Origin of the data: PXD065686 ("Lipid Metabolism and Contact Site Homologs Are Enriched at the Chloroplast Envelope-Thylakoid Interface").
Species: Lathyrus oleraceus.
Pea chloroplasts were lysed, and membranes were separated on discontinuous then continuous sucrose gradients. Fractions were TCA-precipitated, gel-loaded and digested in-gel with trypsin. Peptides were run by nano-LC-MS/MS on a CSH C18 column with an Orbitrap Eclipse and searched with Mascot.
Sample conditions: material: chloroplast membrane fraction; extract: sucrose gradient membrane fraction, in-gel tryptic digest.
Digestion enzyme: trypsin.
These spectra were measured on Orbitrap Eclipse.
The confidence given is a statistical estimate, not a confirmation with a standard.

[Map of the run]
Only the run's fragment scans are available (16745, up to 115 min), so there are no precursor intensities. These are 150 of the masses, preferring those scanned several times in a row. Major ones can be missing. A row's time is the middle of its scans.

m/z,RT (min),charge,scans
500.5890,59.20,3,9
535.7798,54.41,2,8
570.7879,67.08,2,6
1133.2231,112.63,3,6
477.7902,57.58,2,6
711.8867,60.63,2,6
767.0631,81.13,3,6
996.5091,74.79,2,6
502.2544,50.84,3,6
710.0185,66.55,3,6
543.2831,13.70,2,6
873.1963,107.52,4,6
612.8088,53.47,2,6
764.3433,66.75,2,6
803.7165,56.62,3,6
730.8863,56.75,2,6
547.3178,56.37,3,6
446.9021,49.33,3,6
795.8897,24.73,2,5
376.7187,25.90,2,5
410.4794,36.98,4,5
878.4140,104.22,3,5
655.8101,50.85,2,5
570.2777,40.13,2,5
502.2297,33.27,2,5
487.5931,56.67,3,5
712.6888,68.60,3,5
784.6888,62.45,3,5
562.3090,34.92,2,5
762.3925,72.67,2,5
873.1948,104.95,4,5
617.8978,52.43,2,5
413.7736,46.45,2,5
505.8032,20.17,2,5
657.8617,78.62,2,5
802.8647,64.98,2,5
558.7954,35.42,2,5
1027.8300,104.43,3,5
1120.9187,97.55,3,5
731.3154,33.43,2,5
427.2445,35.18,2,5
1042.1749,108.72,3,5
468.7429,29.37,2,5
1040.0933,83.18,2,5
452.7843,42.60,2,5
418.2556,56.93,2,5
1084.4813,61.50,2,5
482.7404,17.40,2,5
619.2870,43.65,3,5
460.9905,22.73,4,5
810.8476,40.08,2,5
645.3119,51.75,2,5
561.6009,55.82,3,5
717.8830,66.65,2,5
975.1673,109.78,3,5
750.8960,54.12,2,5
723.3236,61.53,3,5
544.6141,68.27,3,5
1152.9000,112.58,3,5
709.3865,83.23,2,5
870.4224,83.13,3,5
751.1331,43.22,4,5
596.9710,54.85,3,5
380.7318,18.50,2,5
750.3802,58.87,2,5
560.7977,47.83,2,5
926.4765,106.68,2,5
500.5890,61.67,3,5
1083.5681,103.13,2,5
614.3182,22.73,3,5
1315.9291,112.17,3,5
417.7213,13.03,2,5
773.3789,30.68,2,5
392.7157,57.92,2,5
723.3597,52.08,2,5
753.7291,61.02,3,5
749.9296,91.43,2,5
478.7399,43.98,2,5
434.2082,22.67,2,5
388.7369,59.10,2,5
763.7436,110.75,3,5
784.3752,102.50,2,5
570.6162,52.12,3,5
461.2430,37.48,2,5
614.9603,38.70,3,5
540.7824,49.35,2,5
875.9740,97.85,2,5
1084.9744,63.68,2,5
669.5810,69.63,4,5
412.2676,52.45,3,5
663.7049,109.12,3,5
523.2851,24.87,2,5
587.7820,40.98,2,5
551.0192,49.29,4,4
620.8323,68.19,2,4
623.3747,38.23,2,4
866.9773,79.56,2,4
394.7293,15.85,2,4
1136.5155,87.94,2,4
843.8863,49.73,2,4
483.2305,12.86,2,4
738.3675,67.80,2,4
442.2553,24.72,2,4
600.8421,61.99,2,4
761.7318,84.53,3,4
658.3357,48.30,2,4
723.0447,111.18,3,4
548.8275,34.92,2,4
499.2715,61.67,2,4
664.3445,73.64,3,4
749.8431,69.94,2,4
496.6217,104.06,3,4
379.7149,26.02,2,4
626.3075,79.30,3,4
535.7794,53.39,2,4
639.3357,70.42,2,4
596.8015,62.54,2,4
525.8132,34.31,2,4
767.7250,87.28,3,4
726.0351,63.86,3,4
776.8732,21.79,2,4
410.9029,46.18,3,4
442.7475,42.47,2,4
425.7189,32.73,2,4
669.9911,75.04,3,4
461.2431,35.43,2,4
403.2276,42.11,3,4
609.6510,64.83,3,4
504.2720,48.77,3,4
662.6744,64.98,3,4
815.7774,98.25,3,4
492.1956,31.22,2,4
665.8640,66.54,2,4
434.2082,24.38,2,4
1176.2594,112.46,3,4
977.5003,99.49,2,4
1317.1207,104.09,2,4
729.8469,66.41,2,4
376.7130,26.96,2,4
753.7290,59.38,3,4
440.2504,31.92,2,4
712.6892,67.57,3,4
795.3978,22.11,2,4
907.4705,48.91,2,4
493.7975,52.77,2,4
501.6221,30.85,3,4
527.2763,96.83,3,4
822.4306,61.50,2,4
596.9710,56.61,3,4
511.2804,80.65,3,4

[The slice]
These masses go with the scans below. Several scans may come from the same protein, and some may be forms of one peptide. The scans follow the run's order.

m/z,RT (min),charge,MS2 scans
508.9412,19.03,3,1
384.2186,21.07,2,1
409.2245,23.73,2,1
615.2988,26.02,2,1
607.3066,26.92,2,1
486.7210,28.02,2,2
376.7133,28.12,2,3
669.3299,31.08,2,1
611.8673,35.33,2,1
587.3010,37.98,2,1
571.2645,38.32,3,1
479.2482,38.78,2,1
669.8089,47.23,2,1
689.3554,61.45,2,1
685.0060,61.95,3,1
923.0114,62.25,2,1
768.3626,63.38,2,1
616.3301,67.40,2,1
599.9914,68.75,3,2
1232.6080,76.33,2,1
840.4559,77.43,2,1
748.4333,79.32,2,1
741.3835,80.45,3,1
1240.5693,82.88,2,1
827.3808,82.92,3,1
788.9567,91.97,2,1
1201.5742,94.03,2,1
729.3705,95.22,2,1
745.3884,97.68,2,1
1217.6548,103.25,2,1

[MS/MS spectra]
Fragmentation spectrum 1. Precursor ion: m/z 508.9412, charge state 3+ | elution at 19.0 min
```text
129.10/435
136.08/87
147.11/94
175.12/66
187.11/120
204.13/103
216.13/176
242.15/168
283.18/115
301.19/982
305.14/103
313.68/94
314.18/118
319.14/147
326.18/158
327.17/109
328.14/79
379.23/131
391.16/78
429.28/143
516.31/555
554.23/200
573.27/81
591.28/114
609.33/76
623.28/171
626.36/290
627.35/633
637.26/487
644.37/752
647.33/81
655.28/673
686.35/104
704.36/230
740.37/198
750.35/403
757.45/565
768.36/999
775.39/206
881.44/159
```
Ions assigned: 147.11 [y1] | 204.13 [y2] | 301.19 [y3] | 429.28 [y4] | 516.31 [y5] | 644.37 [y6] | 757.45 [y7] | 379.23 [y7²⁺] | 391.16 [b3] | 554.23 [b4] | 655.28 [b5] | 328.14 [b5²⁺] | 768.36 [b6] | 881.44 [b7] | 129.10 [y1-H2O] | 187.11 [y2-NH3] | 283.18 [y3-H2O] | 626.36 [y6-H2O] | 627.35 [y6-NH3] | 313.68 [y6-H2O²⁺] | 314.18 [y6-NH3²⁺] | 327.17 [b3-CH4SO] | 591.28 [b5-CH4SO] | 637.26 [b5-H2O] | 319.14 [b5-H2O²⁺] | 704.36 [b6-CH4SO] | 750.35 [b6-H2O] | 216.13 [a2] | 740.37 [a6] | 242.15 [int(IQ)] | 136.08 [immonium Y]
Ranked matches:
  KDM[+15.9949]YTIIQSKPGK: 0.99
Protein: PsbQ-like protein 3, chloroplastic (KIW84_054141, A0A9D5AHS7)

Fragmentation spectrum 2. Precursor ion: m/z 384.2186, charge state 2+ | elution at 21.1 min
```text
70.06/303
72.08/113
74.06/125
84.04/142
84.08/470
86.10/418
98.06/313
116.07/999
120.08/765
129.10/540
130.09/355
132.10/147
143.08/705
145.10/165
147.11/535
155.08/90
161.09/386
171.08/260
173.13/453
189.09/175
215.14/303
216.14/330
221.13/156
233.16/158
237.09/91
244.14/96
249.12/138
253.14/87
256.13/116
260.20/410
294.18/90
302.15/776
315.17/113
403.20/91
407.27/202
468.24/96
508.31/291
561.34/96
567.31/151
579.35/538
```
Ions assigned: 147.11 [y1] | 260.20 [y2] | 407.27 [y3] | 508.31 [y4] | 579.35 [y5] | 189.09 [b2] | 129.10 [y1-H2O] | 130.09 [y1-NH3] | 561.34 [y5-H2O] | 171.08 [b2-H2O] | 161.09 [a2] | 74.06 [immonium T] | 84.08 [immonium K-NH3] | 86.10 [immonium L/I] | 120.08 [immonium F]
Ranked matches:
  STATFIK: 0.99
Protein: Preprotein translocase subunit SECY, chloroplastic (SECY, Q9XQU4)

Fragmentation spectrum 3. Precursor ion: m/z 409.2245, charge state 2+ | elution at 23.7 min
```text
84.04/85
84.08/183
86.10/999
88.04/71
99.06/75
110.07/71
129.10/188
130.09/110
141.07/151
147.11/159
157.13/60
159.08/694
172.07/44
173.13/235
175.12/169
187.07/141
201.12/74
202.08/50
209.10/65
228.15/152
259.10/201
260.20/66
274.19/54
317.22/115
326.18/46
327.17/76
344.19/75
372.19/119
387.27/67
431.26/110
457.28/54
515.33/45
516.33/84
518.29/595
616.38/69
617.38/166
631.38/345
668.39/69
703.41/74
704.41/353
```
Ions assigned: 147.11 [y1] | 260.20 [y2] | 317.22 [y3] | 431.26 [y4] | 518.29 [y5] | 631.38 [y6] | 187.07 [b2] | 129.10 [y1-H2O] | 130.09 [y1-NH3] | 88.04 [a1] | 159.08 [a2] | 172.07 [int(NG)] | 202.08 [int(SN)] | 259.10 [int(SNG)] | 372.19 [int(LSNG)] | 84.08 [immonium K-NH3] | 86.10 [immonium L/I]
Ranked matches:
  DALSNGLK: 0.99
Protein: Plastid-lipid-associated protein 13 (KIW84_062793, A0A9D4W5Y0)
Likely interfering peptide: LSTQVIR [z=2] - 175.12 [y1] | 201.12 [b2] | 387.27 [y3] | 515.33 [y4] | 616.38 [y5] | 703.41 [y6]

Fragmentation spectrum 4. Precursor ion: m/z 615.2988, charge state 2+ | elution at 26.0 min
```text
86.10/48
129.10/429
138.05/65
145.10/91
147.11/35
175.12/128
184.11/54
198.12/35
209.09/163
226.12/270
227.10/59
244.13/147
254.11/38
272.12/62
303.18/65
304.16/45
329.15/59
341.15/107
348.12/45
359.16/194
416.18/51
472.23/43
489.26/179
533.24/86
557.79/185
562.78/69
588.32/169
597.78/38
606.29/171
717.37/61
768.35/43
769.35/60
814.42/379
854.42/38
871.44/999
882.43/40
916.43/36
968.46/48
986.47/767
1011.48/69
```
Ions assigned: 175.12 [y1] | 303.18 [y2] | 489.26 [y3] | 588.32 [y4] | 717.37 [y5] | 814.42 [y6] | 871.44 [y7] | 986.47 [y8] | 557.79 [y9²⁺] | 244.13 [b2] | 359.16 [b3] | 416.18 [b4] | 472.23 [y3-NH3] | 854.42 [y7-NH3] | 968.46 [y8-H2O] | 226.12 [b2-H2O] | 227.10 [b2-NH3] | 341.15 [b3-H2O] | 606.29 [prec-H2O²⁺]
Ranked matches:
  DKDGPEVWQR: 0.99
Protein: PsbQ-like protein 3, chloroplastic (KIW84_054141, A0A9D5AHS7)

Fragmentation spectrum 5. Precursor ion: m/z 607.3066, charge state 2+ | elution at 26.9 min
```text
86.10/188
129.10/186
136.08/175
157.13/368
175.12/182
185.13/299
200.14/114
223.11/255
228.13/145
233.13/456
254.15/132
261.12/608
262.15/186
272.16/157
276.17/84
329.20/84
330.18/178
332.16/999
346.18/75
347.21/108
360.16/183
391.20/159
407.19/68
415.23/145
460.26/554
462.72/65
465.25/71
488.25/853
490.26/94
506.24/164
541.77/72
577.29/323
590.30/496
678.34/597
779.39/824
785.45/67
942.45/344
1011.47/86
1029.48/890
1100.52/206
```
Ions assigned: 175.12 [y1] | 262.15 [y2] | 391.20 [y3] | 490.26 [y4] | 577.29 [y5] | 678.34 [y6] | 779.39 [y7] | 942.45 [y8] | 1029.48 [y9] | 1100.52 [y10] | 185.13 [b2] | 272.16 [b3] | 462.72 [y8-H2O²⁺] | 1011.47 [y9-H2O] | 506.24 [y9-H2O²⁺] | 254.15 [b3-H2O] | 157.13 [a2] | 86.10 [immonium L/I] | 136.08 [immonium Y]
Ranked matches:
  LASYTTSVESR: 0.99
Protein: Protein DJ-1 B (KIW84_056706, A0A9D4X3Y5)

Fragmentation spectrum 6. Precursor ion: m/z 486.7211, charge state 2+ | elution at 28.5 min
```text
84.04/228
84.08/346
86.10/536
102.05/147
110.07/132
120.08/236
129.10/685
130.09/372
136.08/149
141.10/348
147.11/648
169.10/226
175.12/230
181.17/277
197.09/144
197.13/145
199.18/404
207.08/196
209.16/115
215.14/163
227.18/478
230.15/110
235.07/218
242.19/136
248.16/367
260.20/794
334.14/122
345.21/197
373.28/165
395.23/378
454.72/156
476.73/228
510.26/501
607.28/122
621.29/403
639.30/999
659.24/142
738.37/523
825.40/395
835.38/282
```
Ions assigned: 147.11 [y1] | 248.16 [y2] | 395.23 [y3] | 510.26 [y4] | 639.30 [y5] | 738.37 [y6] | 825.40 [y7] | 235.07 [b2] | 334.14 [b3] | 129.10 [y1-H2O] | 130.09 [y1-NH3] | 230.15 [y2-H2O] | 621.29 [y5-H2O] | 207.08 [a2] | 454.72 [prec-CH4SO²⁺] | 84.04 [immonium E-H2O] | 84.08 [immonium K-NH3] | 102.05 [immonium E] | 120.08 [immonium F]
Ranked matches:
  M[+15.9949]SVEDFTK: 0.99
Protein: Inactive ATP-dependent zinc metalloprotease FTSHI 1 (KIW84_070709, A0A9D4VH19)

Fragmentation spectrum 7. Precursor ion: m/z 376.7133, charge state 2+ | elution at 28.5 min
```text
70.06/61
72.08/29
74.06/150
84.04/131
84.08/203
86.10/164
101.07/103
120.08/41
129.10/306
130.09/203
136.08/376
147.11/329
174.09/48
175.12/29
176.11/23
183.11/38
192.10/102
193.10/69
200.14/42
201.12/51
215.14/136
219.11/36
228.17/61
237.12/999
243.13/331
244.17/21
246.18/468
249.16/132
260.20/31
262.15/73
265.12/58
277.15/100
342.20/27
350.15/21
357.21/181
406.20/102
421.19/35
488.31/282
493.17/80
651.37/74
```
Ions assigned: none made
Ranked matches: no reliable match

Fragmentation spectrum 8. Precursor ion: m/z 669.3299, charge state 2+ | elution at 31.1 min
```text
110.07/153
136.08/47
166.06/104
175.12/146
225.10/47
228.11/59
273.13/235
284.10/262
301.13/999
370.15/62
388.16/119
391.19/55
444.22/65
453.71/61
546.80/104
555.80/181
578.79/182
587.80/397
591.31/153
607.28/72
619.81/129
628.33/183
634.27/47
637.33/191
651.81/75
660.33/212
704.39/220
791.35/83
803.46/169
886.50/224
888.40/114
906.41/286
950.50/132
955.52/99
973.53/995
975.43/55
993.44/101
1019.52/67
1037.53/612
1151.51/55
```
Ions assigned: 175.12 [y1] | 391.19 [y3] | 591.31 [y5] | 704.39 [y6] | 803.46 [y7] | 950.50 [y8] | 1037.53 [y9] | 587.80 [y10²⁺] | 301.13 [b2] | 388.16 [b3] | 634.27 [b5] | 886.50 [y8-CH4SO] | 973.53 [y9-CH4SO] | 1019.52 [y9-H2O] | 555.80 [y10-CH4SO²⁺] | 578.79 [y10-H2O²⁺] | 370.15 [b3-H2O] | 273.13 [a2] | 637.33 [prec-CH4SO²⁺] | 660.33 [prec-H2O²⁺] | 225.10 [int(HS)] | 110.07 [immonium H] | 136.08 [immonium Y]
Ranked matches:
  YHSM[+15.9949]VLSISER: 0.99
Protein: Protein FLUORESCENT IN BLUE LIGHT, chloroplastic (KIW84_045689, A0A9D5AX20)

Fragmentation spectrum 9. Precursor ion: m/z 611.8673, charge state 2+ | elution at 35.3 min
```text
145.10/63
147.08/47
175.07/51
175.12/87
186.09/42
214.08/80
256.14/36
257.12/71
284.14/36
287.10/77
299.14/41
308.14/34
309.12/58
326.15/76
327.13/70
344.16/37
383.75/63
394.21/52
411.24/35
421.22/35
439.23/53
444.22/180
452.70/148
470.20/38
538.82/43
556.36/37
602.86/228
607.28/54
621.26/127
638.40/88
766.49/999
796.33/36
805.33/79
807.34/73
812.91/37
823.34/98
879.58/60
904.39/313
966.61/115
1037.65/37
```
Ions assigned: 556.36 [y5] | 766.49 [y7] | 383.75 [y7²⁺] | 879.58 [y8] | 966.61 [y9] | 1037.65 [y10] | 186.09 [b2] | 257.12 [b3] | 344.16 [b4] | 538.82 [b11²⁺] | 326.15 [b4-H2O] | 327.13 [b4-NH3] | 439.23 [b5-H2O] | 602.86 [prec-H2O²⁺]
Ranked matches:
  QGASIPLVRPGK: 0.99
Protein: Preprotein translocase subunit SECY, chloroplastic (SECY, Q9XQU4)

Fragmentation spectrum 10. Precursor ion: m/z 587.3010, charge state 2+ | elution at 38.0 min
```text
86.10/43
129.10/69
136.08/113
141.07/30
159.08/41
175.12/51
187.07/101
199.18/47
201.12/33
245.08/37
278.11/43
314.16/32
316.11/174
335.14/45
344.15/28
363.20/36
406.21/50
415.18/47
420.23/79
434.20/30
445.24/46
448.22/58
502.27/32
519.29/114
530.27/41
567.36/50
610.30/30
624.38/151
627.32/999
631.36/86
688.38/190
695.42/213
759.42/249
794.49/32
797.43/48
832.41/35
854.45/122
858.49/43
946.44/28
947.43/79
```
Ions assigned: 175.12 [y1] | 631.36 [y5] | 688.38 [y6] | 759.42 [y7] | 858.49 [y8] | 187.07 [b2] | 316.11 [b3] | 415.18 [b4] | 567.36 [y5-CH4SO] | 624.38 [y6-CH4SO] | 695.42 [y7-CH4SO] | 794.49 [y8-CH4SO] | 159.08 [a2] | 344.15 [int(DEV)] | 86.10 [immonium L/I]
Ranked matches:
  ADEVAGPLVM[+15.9949]R: 0.75
Protein: Protein DJ-1 B (KIW84_056706, A0A9D4X3Y5), if the peptide is right

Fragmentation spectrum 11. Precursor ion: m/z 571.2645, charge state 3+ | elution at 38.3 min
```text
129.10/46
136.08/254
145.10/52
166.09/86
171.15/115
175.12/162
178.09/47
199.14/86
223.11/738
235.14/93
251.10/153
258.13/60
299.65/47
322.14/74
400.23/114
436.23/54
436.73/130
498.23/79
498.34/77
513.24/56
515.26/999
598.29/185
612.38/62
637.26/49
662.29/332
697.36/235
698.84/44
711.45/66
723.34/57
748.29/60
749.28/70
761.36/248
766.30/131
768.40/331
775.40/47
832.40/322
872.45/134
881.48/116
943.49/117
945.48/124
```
Ions assigned: none made
Ranked matches: no peptide assigned
A peptide near this m/z would explain some peaks: SYASNNELAVM[+15.9949]PQDR [z=3] - 175.12 [y1] | 251.10 [b2] | 322.14 [b3] | 515.26 [y4] | 637.26 [b6] | 662.29 [y5] | 761.36 [y6] | 766.30 [b7] | 832.40 [y7] | 945.48 [y8]

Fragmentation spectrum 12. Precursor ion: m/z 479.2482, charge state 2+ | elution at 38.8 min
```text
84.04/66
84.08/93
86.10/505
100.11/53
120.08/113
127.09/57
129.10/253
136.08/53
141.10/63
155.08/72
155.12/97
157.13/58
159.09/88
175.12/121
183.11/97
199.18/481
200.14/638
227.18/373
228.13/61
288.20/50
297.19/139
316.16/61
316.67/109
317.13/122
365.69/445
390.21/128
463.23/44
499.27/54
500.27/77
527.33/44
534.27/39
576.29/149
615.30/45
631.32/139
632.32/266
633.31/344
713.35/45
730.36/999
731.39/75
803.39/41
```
Ions assigned: 175.12 [y1] | 390.21 [y4] | 576.29 [y5] | 633.31 [y6] | 730.36 [y7] | 365.69 [y7²⁺] | 228.13 [b2] | 615.30 [y6-H2O] | 200.14 [a2] | 297.19 [a3] | 127.09 [int(PG-CO)] | 155.08 [int(PG)] | 86.10 [immonium L/I] | 159.09 [immonium W]
Ranked matches:
  NLPGWSGAR: 0.99
Protein: Inactive ATP-dependent zinc metalloprotease FTSHI 1 (KIW84_070709, A0A9D4VH19)

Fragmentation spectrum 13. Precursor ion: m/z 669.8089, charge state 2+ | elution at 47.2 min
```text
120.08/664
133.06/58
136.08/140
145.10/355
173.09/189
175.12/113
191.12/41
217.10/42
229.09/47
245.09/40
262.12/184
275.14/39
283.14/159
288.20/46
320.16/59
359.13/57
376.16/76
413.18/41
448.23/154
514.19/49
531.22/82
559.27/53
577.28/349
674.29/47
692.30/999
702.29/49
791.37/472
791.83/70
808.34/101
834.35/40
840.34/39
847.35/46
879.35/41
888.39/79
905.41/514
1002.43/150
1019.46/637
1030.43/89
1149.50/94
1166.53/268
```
Ions assigned: 175.12 [y1] | 288.20 [y2] | 448.23 [y3] | 577.28 [y4] | 692.30 [y5] | 791.37 [y6] | 905.41 [y7] | 1019.46 [y8] | 1166.53 [y9] | 173.09 [b2] | 320.16 [b3] | 559.27 [y4-H2O] | 674.29 [y5-H2O] | 888.39 [y7-NH3] | 1002.43 [y8-NH3] | 1149.50 [y9-NH3] | 531.22 [b5-NH3] | 145.10 [a2] | 229.09 [int(NN)] | 262.12 [int(FN)] | 376.16 [int(FNN)] | 120.08 [immonium F]
Ranked matches:
  TAFNNVDEC[+57.0215]LR: 0.99
Protein: DUF7880 domain-containing protein (KIW84_051205, A0A9D4WKL1)

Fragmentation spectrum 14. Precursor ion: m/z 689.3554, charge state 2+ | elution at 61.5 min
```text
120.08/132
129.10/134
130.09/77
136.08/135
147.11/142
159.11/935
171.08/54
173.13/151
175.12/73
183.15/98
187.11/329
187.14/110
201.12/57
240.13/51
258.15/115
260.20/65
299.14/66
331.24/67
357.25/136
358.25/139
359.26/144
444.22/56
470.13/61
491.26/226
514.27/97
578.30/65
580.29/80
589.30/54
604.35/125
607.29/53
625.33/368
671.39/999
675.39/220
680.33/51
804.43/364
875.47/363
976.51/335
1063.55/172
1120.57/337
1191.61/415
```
Ions assigned: 147.11 [y1] | 260.20 [y2] | 331.24 [y3] | 491.26 [y4] | 604.35 [y5] | 675.39 [y6] | 804.43 [y7] | 875.47 [y8] | 976.51 [y9] | 1063.55 [y10] | 1120.57 [y11] | 1191.61 [y12] | 187.11 [b2] | 258.15 [b3] | 129.10 [y1-H2O] | 130.09 [y1-NH3] | 240.13 [b3-H2O] | 159.11 [a2]
Ranked matches:
  SVAGSTAEALC[+57.0215]ALK: 0.99
Protein: FAD-binding FR-type domain-containing protein (KIW84_065957, A0A9D5AAH0)

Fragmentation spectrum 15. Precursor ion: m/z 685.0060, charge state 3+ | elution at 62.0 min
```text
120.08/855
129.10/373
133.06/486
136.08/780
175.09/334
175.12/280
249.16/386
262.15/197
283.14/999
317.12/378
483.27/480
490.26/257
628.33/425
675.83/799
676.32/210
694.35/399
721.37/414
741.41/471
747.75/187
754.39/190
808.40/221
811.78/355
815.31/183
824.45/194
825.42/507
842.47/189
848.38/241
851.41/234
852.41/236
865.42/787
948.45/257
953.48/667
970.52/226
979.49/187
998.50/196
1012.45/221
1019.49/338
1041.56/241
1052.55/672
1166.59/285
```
Ions assigned: 175.12 [y1] | 262.15 [y2] | 490.26 [y4] | 694.35 [y6] | 808.40 [y7] | 865.42 [y8] | 1012.45 [y9] | 628.33 [b6] | 741.41 [b7] | 842.47 [b8] | 970.52 [b9] | 1041.56 [b10] | 848.38 [y8-NH3] | 948.45 [y9-CH4SO] | 1019.49 [y10-CH4SO] | 283.14 [b3-H2O] | 824.45 [b8-H2O] | 825.42 [b8-NH3] | 953.48 [b9-NH3] | 120.08 [immonium F]
Ranked matches:
  KGDVVEITQAM[+15.9949]GNGFDISR: 0.99
Protein: FAD-binding FR-type domain-containing protein (KIW84_065957, A0A9D5AAH0)

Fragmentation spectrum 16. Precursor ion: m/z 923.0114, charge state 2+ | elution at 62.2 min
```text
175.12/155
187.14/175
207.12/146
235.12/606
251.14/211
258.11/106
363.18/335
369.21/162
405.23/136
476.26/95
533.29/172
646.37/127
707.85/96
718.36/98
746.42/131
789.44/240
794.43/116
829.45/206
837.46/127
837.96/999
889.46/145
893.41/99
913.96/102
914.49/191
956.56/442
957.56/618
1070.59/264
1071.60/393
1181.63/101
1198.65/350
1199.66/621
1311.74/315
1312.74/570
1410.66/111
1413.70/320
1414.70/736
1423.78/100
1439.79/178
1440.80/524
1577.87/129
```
Ions assigned: 175.12 [y1] | 746.42 [y6] | 956.56 [y8] | 1070.59 [y9] | 1198.65 [y10] | 1311.74 [y11] | 1439.79 [y12] | 837.46 [y14²⁺] | 405.23 [b4] | 533.29 [b5] | 646.37 [b6] | 1199.66 [b11] | 1440.80 [b13] | 1181.63 [b11-H2O] | 1423.78 [b13-NH3] | 363.18 [int(PHQ)] | 476.26 [int(LPHQ)] | 718.36 [int(PHQIQN)] | 837.96 [y14²⁺ iso1] | 957.56 [y8 iso1] | 1071.60 [y9 iso1] | 1312.74 [y11 iso1]
Ranked matches:
  GLPHQIQNPITQIQTR selected as M+1: 0.90
Protein: SAM domain-containing protein (KIW84_052208, A0A9D4WM32)

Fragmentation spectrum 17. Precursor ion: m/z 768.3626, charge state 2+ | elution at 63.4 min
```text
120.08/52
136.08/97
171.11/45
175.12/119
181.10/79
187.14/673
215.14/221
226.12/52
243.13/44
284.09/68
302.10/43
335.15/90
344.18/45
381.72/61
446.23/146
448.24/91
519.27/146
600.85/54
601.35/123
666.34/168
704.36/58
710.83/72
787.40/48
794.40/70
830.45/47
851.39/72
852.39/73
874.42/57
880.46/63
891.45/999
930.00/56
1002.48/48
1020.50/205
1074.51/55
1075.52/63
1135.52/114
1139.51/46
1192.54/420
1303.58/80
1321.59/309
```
Ions assigned: 175.12 [y1] | 335.15 [y2] | 448.24 [y3] | 519.27 [y4] | 666.34 [y5] | 794.40 [y6] | 891.45 [y7] | 446.23 [y7²⁺] | 1020.50 [y8] | 1135.52 [y9] | 1192.54 [y10] | 1321.59 [y11] | 215.14 [b2] | 344.18 [b3] | 1002.48 [y8-H2O] | 1303.58 [y11-H2O] | 187.14 [a2] | 226.12 [int(PQ)] | 243.13 [int(LE)] | 284.09 [int(EGD-H2O)] | 302.10 [int(EGD)] | 120.08 [immonium F]
Ranked matches:
  TLEGDEPQFALC[+57.0215]R: 0.99
Protein: DUF7880 domain-containing protein (KIW84_051205, A0A9D4WKL1)

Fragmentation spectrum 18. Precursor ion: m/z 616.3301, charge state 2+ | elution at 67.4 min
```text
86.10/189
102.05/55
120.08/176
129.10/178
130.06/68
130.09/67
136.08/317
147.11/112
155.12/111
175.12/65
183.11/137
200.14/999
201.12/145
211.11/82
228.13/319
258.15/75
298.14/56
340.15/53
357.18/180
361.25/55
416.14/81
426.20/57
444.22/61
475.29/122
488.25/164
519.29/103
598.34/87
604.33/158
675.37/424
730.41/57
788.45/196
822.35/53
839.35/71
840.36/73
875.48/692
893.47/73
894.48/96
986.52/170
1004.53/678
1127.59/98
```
Ions assigned: 147.11 [y1] | 361.25 [y3] | 475.29 [y4] | 604.33 [y5] | 675.37 [y6] | 788.45 [y7] | 875.48 [y8] | 1004.53 [y9] | 228.13 [b2] | 357.18 [b3] | 129.10 [y1-H2O] | 130.09 [y1-NH3] | 986.52 [y9-H2O] | 211.11 [b2-NH3] | 340.15 [b3-NH3] | 426.20 [b4-H2O] | 200.14 [a2] | 183.11 [int(SL-H2O)] | 201.12 [int(SL)] | 86.10 [immonium L/I] | 102.05 [immonium E]
Ranked matches:
  NLESLAENTLK: 0.99
Protein: Myb-like domain-containing protein (KIW84_054049, A0A9D5AGZ2)

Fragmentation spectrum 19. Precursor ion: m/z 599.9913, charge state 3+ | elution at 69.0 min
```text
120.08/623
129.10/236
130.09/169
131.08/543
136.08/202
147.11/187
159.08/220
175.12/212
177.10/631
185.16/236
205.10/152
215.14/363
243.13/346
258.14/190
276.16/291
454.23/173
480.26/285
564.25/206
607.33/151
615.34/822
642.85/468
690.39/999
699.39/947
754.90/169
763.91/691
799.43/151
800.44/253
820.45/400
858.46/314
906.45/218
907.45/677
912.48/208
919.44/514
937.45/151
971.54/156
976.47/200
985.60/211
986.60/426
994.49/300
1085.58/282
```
Ions assigned: 147.11 [y1] | 276.16 [y2] | 615.34 [y5] | 858.46 [y7] | 971.54 [y8] | 1085.58 [y9] | 607.33 [y10²⁺] | 642.85 [y11²⁺] | 699.39 [y12²⁺] | 763.91 [y13²⁺] | 820.45 [y14²⁺] | 159.08 [b2] | 129.10 [y1-H2O] | 130.09 [y1-NH3] | 258.14 [y2-H2O] | 754.90 [y13-H2O²⁺] | 131.08 [a2] | 215.14 [int(LE-CO)] | 243.13 [int(LE)]
Ranked matches:
  SALELAQNIKDPIEEK: 0.99
Protein: Protein FLUORESCENT IN BLUE LIGHT, chloroplastic (KIW84_045689, A0A9D5AX20)

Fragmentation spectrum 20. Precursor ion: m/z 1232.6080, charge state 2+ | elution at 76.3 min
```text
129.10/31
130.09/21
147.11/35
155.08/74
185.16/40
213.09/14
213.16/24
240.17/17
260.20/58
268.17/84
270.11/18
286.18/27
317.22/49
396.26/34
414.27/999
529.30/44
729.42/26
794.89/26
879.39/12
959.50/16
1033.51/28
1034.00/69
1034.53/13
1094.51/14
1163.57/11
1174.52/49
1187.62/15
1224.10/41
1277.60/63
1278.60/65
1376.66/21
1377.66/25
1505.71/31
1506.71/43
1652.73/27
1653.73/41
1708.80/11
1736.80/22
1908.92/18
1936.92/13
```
Ions assigned: 147.11 [y1] | 260.20 [y2] | 317.22 [y3] | 414.27 [y4] | 529.30 [y5] | 729.42 [y7] | 959.50 [y9] | 1187.62 [y11] | 213.16 [b2] | 1277.60 [b11] | 1376.66 [b12] | 1505.71 [b13] | 129.10 [y1-H2O] | 130.09 [y1-NH3] | 396.26 [y4-H2O] | 1094.51 [b20-NH3²⁺] | 185.16 [a2] | 1224.10 [prec-NH3²⁺] | 155.08 [int(PG)] | 213.09 [int(DP)] | 268.17 [int(PGL)] | 270.11 [int(DPG)] | 1278.60 [b11 iso1] | 1377.66 [b12 iso1] | 1506.71 [b13 iso1]
Ranked matches:
  VIADSYLDREDVETESLDPGLK: 0.99
Protein: DUF7880 domain-containing protein (KIW84_051205, A0A9D4WKL1)

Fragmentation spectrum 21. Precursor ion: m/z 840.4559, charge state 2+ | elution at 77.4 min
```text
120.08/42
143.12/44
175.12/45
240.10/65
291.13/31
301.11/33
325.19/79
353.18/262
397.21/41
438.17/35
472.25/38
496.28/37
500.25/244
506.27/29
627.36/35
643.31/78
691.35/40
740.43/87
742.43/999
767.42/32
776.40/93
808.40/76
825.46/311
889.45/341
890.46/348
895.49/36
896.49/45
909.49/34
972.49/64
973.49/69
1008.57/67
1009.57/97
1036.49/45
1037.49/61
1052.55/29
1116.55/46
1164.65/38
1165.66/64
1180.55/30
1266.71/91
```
Ions assigned: 397.21 [y3] | 496.28 [y4] | 767.42 [y7] | 895.49 [y8] | 1008.57 [y9] | 1164.65 [y11] | 143.12 [a2] | 896.49 [y8 iso1] | 1009.57 [y9 iso1] | 1165.66 [y11 iso1]
Ranked matches:
  GIDGATGVLQTAVVSYK selected as M+1: 0.90
Protein: Uncharacterized protein (KIW84_011098, A0A9D4YNL2)

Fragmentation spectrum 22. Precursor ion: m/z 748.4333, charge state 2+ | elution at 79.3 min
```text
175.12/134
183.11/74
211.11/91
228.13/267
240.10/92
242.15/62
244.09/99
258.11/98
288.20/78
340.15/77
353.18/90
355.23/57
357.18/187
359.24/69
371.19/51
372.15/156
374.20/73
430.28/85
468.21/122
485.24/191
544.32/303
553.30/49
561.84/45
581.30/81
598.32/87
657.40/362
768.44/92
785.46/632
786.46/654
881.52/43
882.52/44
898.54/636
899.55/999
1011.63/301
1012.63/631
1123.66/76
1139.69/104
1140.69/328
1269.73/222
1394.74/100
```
Ions assigned: 175.12 [y1] | 288.20 [y2] | 359.24 [y3] | 430.28 [y4] | 544.32 [y5] | 657.40 [y6] | 785.46 [y7] | 898.54 [y8] | 1011.63 [y9] | 1139.69 [y10] | 228.13 [b2] | 357.18 [b3] | 485.24 [b4] | 598.32 [b5] | 768.44 [y7-NH3] | 881.52 [y8-NH3] | 211.11 [b2-NH3] | 340.15 [b3-NH3] | 468.21 [b4-NH3] | 581.30 [b5-NH3] | 240.10 [int(EQ-H2O)] | 242.15 [int(QL)] | 244.09 [int(NE)] | 258.11 [int(EQ)] | 353.18 [int(EQL-H2O)] | 355.23 [int(QLL)] | 371.19 [int(EQL)] | 372.15 [int(NEQ)] | 882.52 [y8-NH3 iso1]
Ranked matches:
  LNEQLLQINAALR: 0.99
Protein: Protein FLUORESCENT IN BLUE LIGHT, chloroplastic (KIW84_045689, A0A9D5AX20)

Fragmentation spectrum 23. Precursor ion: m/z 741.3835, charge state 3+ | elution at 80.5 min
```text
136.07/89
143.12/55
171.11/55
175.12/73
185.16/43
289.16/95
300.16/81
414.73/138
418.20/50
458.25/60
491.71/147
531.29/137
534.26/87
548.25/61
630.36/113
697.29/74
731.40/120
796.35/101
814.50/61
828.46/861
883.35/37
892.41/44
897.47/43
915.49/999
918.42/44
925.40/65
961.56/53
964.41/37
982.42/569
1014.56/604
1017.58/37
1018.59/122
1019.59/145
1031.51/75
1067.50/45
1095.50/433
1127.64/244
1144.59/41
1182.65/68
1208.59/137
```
Ions assigned: 175.12 [y1] | 289.16 [y2] | 418.20 [y3] | 531.29 [y4] | 630.36 [y5] | 731.40 [y6] | 828.46 [y7] | 414.73 [y7²⁺] | 915.49 [y8] | 458.25 [y8²⁺] | 1014.56 [y9] | 1127.64 [y10] | 697.29 [b5] | 796.35 [b6] | 925.40 [b7] | 982.42 [b8] | 491.71 [b8²⁺] | 1095.50 [b9] | 548.25 [b9²⁺] | 1208.59 [b10] | 897.47 [y8-H2O] | 918.42 [b8-CH4SO] | 964.41 [b8-H2O] | 1031.51 [b9-CH4SO] | 1144.59 [b10-CH4SO] | 1067.50 [a9] | 143.12 [int(GI-CO)] | 171.11 [int(GI)] | 300.16 [int(EGI)] | 136.07 [immonium Y]
Ranked matches:
  M[+15.9949]KEEYVEGILVSPTVLENR: 0.99
Protein: Plastid-lipid-associated protein 13 (KIW84_062793, A0A9D4W5Y0)

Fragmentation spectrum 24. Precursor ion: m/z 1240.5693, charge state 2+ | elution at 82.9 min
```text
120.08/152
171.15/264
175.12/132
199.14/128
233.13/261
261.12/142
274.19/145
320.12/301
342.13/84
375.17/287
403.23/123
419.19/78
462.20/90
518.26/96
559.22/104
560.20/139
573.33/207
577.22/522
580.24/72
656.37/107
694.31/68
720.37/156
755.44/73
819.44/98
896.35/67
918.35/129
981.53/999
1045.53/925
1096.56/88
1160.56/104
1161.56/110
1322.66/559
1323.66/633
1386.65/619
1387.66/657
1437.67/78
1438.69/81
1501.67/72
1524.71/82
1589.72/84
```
Ions assigned: 175.12 [y1] | 274.19 [y2] | 573.33 [y5] | 720.37 [y6] | 819.44 [y7] | 1045.53 [y9] | 1160.56 [y10] | 1386.65 [y12] | 1501.67 [y13] | 199.14 [b2] | 403.23 [b4] | 518.26 [b5] | 656.37 [y6-CH4SO] | 755.44 [y7-CH4SO] | 981.53 [y9-CH4SO] | 1096.56 [y10-CH4SO] | 1322.66 [y12-CH4SO] | 1524.71 [y14-CH4SO] | 171.15 [a2] | 320.12 [int(FGD)] | 342.13 [int(DPE)] | 375.17 [int(PYN)] | 419.19 [int(VFGD)] | 462.20 [int(PYNS)] | 577.22 [int(PYNSD)] | 120.08 [immonium F] | 1161.56 [y10 iso1] | 1323.66 [y12-CH4SO iso1] | 1387.66 [y12 iso1]
Ranked matches:
  VVFGDPYNSDPEDPEVM[+15.9949]GIEVR: 0.99
Protein: Mg-protoporphyrin IX chelatase (ChlI, G9FRT5)

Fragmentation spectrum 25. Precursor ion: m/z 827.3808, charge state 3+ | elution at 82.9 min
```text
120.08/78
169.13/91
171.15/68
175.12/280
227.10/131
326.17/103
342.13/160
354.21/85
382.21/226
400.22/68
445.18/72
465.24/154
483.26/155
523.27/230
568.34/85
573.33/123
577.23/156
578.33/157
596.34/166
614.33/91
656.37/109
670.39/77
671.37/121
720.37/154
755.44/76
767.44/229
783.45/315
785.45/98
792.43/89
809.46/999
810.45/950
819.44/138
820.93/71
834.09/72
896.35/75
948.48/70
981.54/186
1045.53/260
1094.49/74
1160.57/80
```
The same neutral mass as scan 24, in a different charge state and at about the same time. The peaks in common include scan 24's y1, y5, y6, y7, y9 and y10.
Ions assigned: 175.12 [y1] | 573.33 [y5] | 720.37 [y6] | 819.44 [y7] | 948.48 [y8] | 1045.53 [y9] | 523.27 [y9²⁺] | 1160.57 [y10] | 1094.49 [b10] | 656.37 [y6-CH4SO] | 755.44 [y7-CH4SO] | 981.54 [y9-CH4SO] | 171.15 [a2] | 326.17 [int(PEV)] | 342.13 [int(DPE)] | 577.23 [int(PYNSD)] | 120.08 [immonium F]
Ranked matches:
  VVFGDPYNSDPEDPEVM[+15.9949]GIEVR: 0.90
Protein: Mg-protoporphyrin IX chelatase (ChlI, G9FRT5)

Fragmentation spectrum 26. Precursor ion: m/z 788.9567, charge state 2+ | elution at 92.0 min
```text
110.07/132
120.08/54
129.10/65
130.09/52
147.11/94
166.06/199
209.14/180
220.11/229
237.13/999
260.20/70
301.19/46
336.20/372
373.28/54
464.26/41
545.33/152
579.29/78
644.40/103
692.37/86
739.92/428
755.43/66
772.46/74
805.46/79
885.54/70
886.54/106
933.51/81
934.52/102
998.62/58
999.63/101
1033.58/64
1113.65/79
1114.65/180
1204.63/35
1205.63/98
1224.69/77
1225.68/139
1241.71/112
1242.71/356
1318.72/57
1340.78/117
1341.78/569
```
Ions assigned: 147.11 [y1] | 260.20 [y2] | 373.28 [y3] | 545.33 [y5] | 644.40 [y6] | 772.46 [y7] | 885.54 [y8] | 998.62 [y9] | 1113.65 [y10] | 1241.71 [y11] | 1340.78 [y12] | 237.13 [b2] | 336.20 [b3] | 464.26 [b4] | 579.29 [b5] | 692.37 [b6] | 805.46 [b7] | 933.51 [b8] | 1204.63 [b11] | 129.10 [y1-H2O] | 130.09 [y1-NH3] | 755.43 [y7-NH3] | 1224.69 [y11-NH3] | 209.14 [a2] | 110.07 [immonium H]
Ranked matches:
  VHVQDLLQVGDLLK: 0.99
Protein: PsbQ-like protein 3, chloroplastic (KIW84_054141, A0A9D5AHS7)

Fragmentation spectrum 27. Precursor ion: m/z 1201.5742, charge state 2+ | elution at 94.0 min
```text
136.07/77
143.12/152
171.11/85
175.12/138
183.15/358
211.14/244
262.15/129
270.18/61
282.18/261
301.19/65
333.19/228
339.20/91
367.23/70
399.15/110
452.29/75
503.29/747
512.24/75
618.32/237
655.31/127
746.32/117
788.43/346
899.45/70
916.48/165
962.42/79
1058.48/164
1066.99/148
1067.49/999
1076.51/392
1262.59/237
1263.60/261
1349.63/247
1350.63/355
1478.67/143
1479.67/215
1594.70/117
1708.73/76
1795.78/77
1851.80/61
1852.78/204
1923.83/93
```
Ions assigned: 175.12 [y1] | 262.15 [y2] | 333.19 [y3] | 503.29 [y5] | 618.32 [y6] | 788.43 [y8] | 916.48 [y9] | 1076.51 [y10] | 1262.59 [y11] | 1349.63 [y12] | 1478.67 [y13] | 1851.80 [y17] | 1066.99 [y20²⁺] | 171.11 [b2] | 270.18 [b3] | 367.23 [b4] | 1058.48 [y20-NH3²⁺] | 143.12 [a2] | 183.15 [int(PL-CO)] | 211.14 [int(PL)] | 282.18 [int(PLA)] | 339.20 [int(PLAG)] | 1263.60 [y11 iso1] | 1350.63 [y12 iso1] | 1479.67 [y13 iso1]
Ranked matches:
  GLVPLAGSNDESWC[+57.0215]QGLDGLASR: 0.99
Protein: Fructose-bisphosphate aldolase 1, chloroplastic (Q01516)

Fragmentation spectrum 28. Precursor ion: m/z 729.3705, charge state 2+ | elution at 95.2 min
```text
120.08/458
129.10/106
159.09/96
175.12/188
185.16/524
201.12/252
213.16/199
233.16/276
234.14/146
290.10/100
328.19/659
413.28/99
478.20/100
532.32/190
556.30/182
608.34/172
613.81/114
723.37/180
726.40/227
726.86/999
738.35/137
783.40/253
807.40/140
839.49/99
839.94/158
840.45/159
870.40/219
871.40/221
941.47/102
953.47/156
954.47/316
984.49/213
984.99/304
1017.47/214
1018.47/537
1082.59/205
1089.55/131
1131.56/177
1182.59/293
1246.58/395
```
Ions assigned: 234.14 [y2] | 608.34 [y6] | 723.37 [y7] | 870.40 [y8] | 1017.47 [y9] | 213.16 [b2] | 328.19 [b3] | 129.10 [y1-H2O] | 953.47 [y9-CH4SO] | 185.16 [a2] | 120.08 [immonium F] | 871.40 [y8 iso1]
Ranked matches:
  VLDIFM[+15.9949]DGGFLSK: 0.99
Protein: Inactive ATP-dependent zinc metalloprotease FTSHI 1 (KIW84_070709, A0A9D4VH19)

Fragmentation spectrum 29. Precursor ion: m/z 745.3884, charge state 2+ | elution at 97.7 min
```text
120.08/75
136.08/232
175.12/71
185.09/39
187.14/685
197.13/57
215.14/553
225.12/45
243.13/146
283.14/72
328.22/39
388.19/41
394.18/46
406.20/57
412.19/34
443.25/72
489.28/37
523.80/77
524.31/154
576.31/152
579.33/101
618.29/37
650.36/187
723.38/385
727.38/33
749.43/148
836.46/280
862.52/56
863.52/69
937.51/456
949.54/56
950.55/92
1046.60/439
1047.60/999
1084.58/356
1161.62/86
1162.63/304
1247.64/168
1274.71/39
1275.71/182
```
Ions assigned: 175.12 [y1] | 489.28 [y4] | 576.31 [y5] | 723.38 [y6] | 836.46 [y7] | 937.51 [y8] | 1084.58 [y9] | 1247.64 [y10] | 243.13 [b2] | 406.20 [b3] | 225.12 [b2-H2O] | 388.19 [b3-H2O] | 215.14 [a2] | 394.18 [int(YFT-H2O)] | 412.19 [int(YFT)] | 120.08 [immonium F] | 136.08 [immonium Y]
Ranked matches:
  ELYFTLFSNVTR: 0.99
Protein: PsbQ-like protein 3, chloroplastic (KIW84_054141, A0A9D5AHS7)
Likely interfering peptide: TLLDPSLVAGFTVR [z=2] - 328.22 [b3] | 443.25 [b4] | 579.33 [y5] | 650.36 [y6] | 749.43 [y7] | 862.52 [y8] | 949.54 [y9] | 1046.60 [y10] | 1161.62 [y11] | 1274.71 [y12]

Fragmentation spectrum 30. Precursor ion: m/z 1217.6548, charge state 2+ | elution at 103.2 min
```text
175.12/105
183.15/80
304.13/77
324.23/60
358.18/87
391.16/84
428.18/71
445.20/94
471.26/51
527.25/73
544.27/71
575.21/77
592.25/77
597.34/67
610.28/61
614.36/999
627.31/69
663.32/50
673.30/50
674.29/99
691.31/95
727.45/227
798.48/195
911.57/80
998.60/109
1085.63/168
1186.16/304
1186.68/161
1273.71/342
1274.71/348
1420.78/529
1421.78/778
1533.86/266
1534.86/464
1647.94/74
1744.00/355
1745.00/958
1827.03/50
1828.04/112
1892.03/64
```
Ions assigned: 175.12 [y1] | 614.36 [y6] | 727.45 [y7] | 798.48 [y8] | 911.57 [y9] | 998.60 [y10] | 1085.63 [y11] | 1186.68 [y12] | 1273.71 [y13] | 1420.78 [y14] | 1533.86 [y15] | 1744.00 [y17] | 445.20 [b5] | 544.27 [b6] | 691.31 [b7] | 597.34 [y6-NH3] | 1827.03 [y18-CH4SO] | 428.18 [b5-NH3] | 527.25 [b6-NH3] | 627.31 [b7-CH4SO] | 673.30 [b7-H2O] | 674.29 [b7-NH3] | 304.13 [int(GVM[+15.9949])] | 324.23 [int(PII)] | 358.18 [int(M[+15.9949]PI)] | 391.16 [int(SGVM[+15.9949])] | 471.26 [int(M[+15.9949]PII)] | 1274.71 [y13 iso1] | 1421.78 [y14 iso1] | 1534.86 [y15 iso1]
Ranked matches:
  VNSSGVM[+15.9949]PIIFSTSSLALPGTLAR: 0.99
Protein: Preprotein translocase subunit SECY, chloroplastic (SECY, Q9XQU4)

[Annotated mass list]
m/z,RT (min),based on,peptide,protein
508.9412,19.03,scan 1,KDM[+15.9949]YTIIQSKPGK,"PsbQ-like protein 3, chloroplastic (A0A9D5AHS7)"
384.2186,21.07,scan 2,STATFIK,SECY
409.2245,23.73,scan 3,DALSNGLK,Plastid-lipid-associated protein 13 (A0A9D4W5Y0)
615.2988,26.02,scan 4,DKDGPEVWQR,"PsbQ-like protein 3, chloroplastic (A0A9D5AHS7)"
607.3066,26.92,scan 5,LASYTTSVESR,Protein DJ-1 B (A0A9D4X3Y5)
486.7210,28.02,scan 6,M[+15.9949]SVEDFTK,Inactive ATP-dependent zinc metalloprotease FTSHI 1 (A0A9D4VH19)
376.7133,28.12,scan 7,unlabelled,-
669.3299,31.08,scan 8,YHSM[+15.9949]VLSISER,"Protein FLUORESCENT IN BLUE LIGHT, chloroplastic (A0A9D5AX20)"
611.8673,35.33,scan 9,QGASIPLVRPGK,SECY
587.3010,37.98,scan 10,ADEVAGPLVM[+15.9949]R (uncertain),"Protein DJ-1 B (A0A9D4X3Y5), if the peptide is right"
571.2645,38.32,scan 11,unlabelled,-
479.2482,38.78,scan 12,NLPGWSGAR,Inactive ATP-dependent zinc metalloprotease FTSHI 1 (A0A9D4VH19)
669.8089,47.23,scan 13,TAFNNVDEC[+57.0215]LR,DUF7880 domain-containing protein (A0A9D4WKL1)
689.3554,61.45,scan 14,SVAGSTAEALC[+57.0215]ALK,FAD-binding FR-type domain-containing protein (A0A9D5AAH0)
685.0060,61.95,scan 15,KGDVVEITQAM[+15.9949]GNGFDISR,FAD-binding FR-type domain-containing protein (A0A9D5AAH0)
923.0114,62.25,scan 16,GLPHQIQNPITQIQTR selected as M+1,SAM domain-containing protein (A0A9D4WM32)
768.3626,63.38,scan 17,TLEGDEPQFALC[+57.0215]R,DUF7880 domain-containing protein (A0A9D4WKL1)
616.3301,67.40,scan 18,NLESLAENTLK,Myb-like domain-containing protein (A0A9D5AGZ2)
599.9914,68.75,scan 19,SALELAQNIKDPIEEK,"Protein FLUORESCENT IN BLUE LIGHT, chloroplastic (A0A9D5AX20)"
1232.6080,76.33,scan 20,VIADSYLDREDVETESLDPGLK,DUF7880 domain-containing protein (A0A9D4WKL1)
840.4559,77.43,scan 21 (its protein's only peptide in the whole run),GIDGATGVLQTAVVSYK selected as M+1,Uncharacterized protein (A0A9D4YNL2) (rests on one peptide)
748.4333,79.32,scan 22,LNEQLLQINAALR,"Protein FLUORESCENT IN BLUE LIGHT, chloroplastic (A0A9D5AX20)"
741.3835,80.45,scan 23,M[+15.9949]KEEYVEGILVSPTVLENR,Plastid-lipid-associated protein 13 (A0A9D4W5Y0)
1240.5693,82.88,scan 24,VVFGDPYNSDPEDPEVM[+15.9949]GIEVR,ChlI
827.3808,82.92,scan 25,VVFGDPYNSDPEDPEVM[+15.9949]GIEVR,ChlI
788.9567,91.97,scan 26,VHVQDLLQVGDLLK,"PsbQ-like protein 3, chloroplastic (A0A9D5AHS7)"
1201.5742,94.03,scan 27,GLVPLAGSNDESWC[+57.0215]QGLDGLASR,"Fructose-bisphosphate aldolase 1, chloroplastic (Q01516)"
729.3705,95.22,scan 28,VLDIFM[+15.9949]DGGFLSK,Inactive ATP-dependent zinc metalloprotease FTSHI 1 (A0A9D4VH19)
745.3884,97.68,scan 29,ELYFTLFSNVTR,"PsbQ-like protein 3, chloroplastic (A0A9D5AHS7)"
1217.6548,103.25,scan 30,VNSSGVM[+15.9949]PIIFSTSSLALPGTLAR,SECY

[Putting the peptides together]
- Scans 1, 4, 26 and 29: 4 peptides of PsbQ-like protein 3, chloroplastic (KIW84_054141, A0A9D5AHS7). These scans cover residues 83-96, 116-128, 135-146 and 153-162 of its 177 residues.
- Scans 2, 9 and 30: 3 peptides of Preprotein translocase subunit SECY, chloroplastic (SECY, Q9XQU4). These scans cover residues 358-381 and 434-452 of its 527 residues.
- Scans 3 and 23: 2 peptides of Plastid-lipid-associated protein 13 (KIW84_062793, A0A9D4W5Y0). These scans cover residues 197-215 and 240-247 of its 299 residues.
- Scans 6, 12 and 28: 3 peptides of Inactive ATP-dependent zinc metalloprotease FTSHI 1 (KIW84_070709, A0A9D4VH19). These scans cover residues 158-165, 323-335 and 614-622 of its 912 residues.
- Scans 8, 19 and 22: 3 peptides of Protein FLUORESCENT IN BLUE LIGHT, chloroplastic (KIW84_045689, A0A9D5AX20). These scans cover residues 139-151, 212-227 and 249-259 of its 300 residues.
- Scans 13, 17 and 20: 3 peptides of DUF7880 domain-containing protein (KIW84_051205, A0A9D4WKL1). These scans cover residues 97-109, 139-149 and 201-222 of its 228 residues.
- Scans 14 and 15: 2 peptides of FAD-binding FR-type domain-containing protein (KIW84_065957, A0A9D5AAH0). These scans cover residues 133-165 of its 297 residues.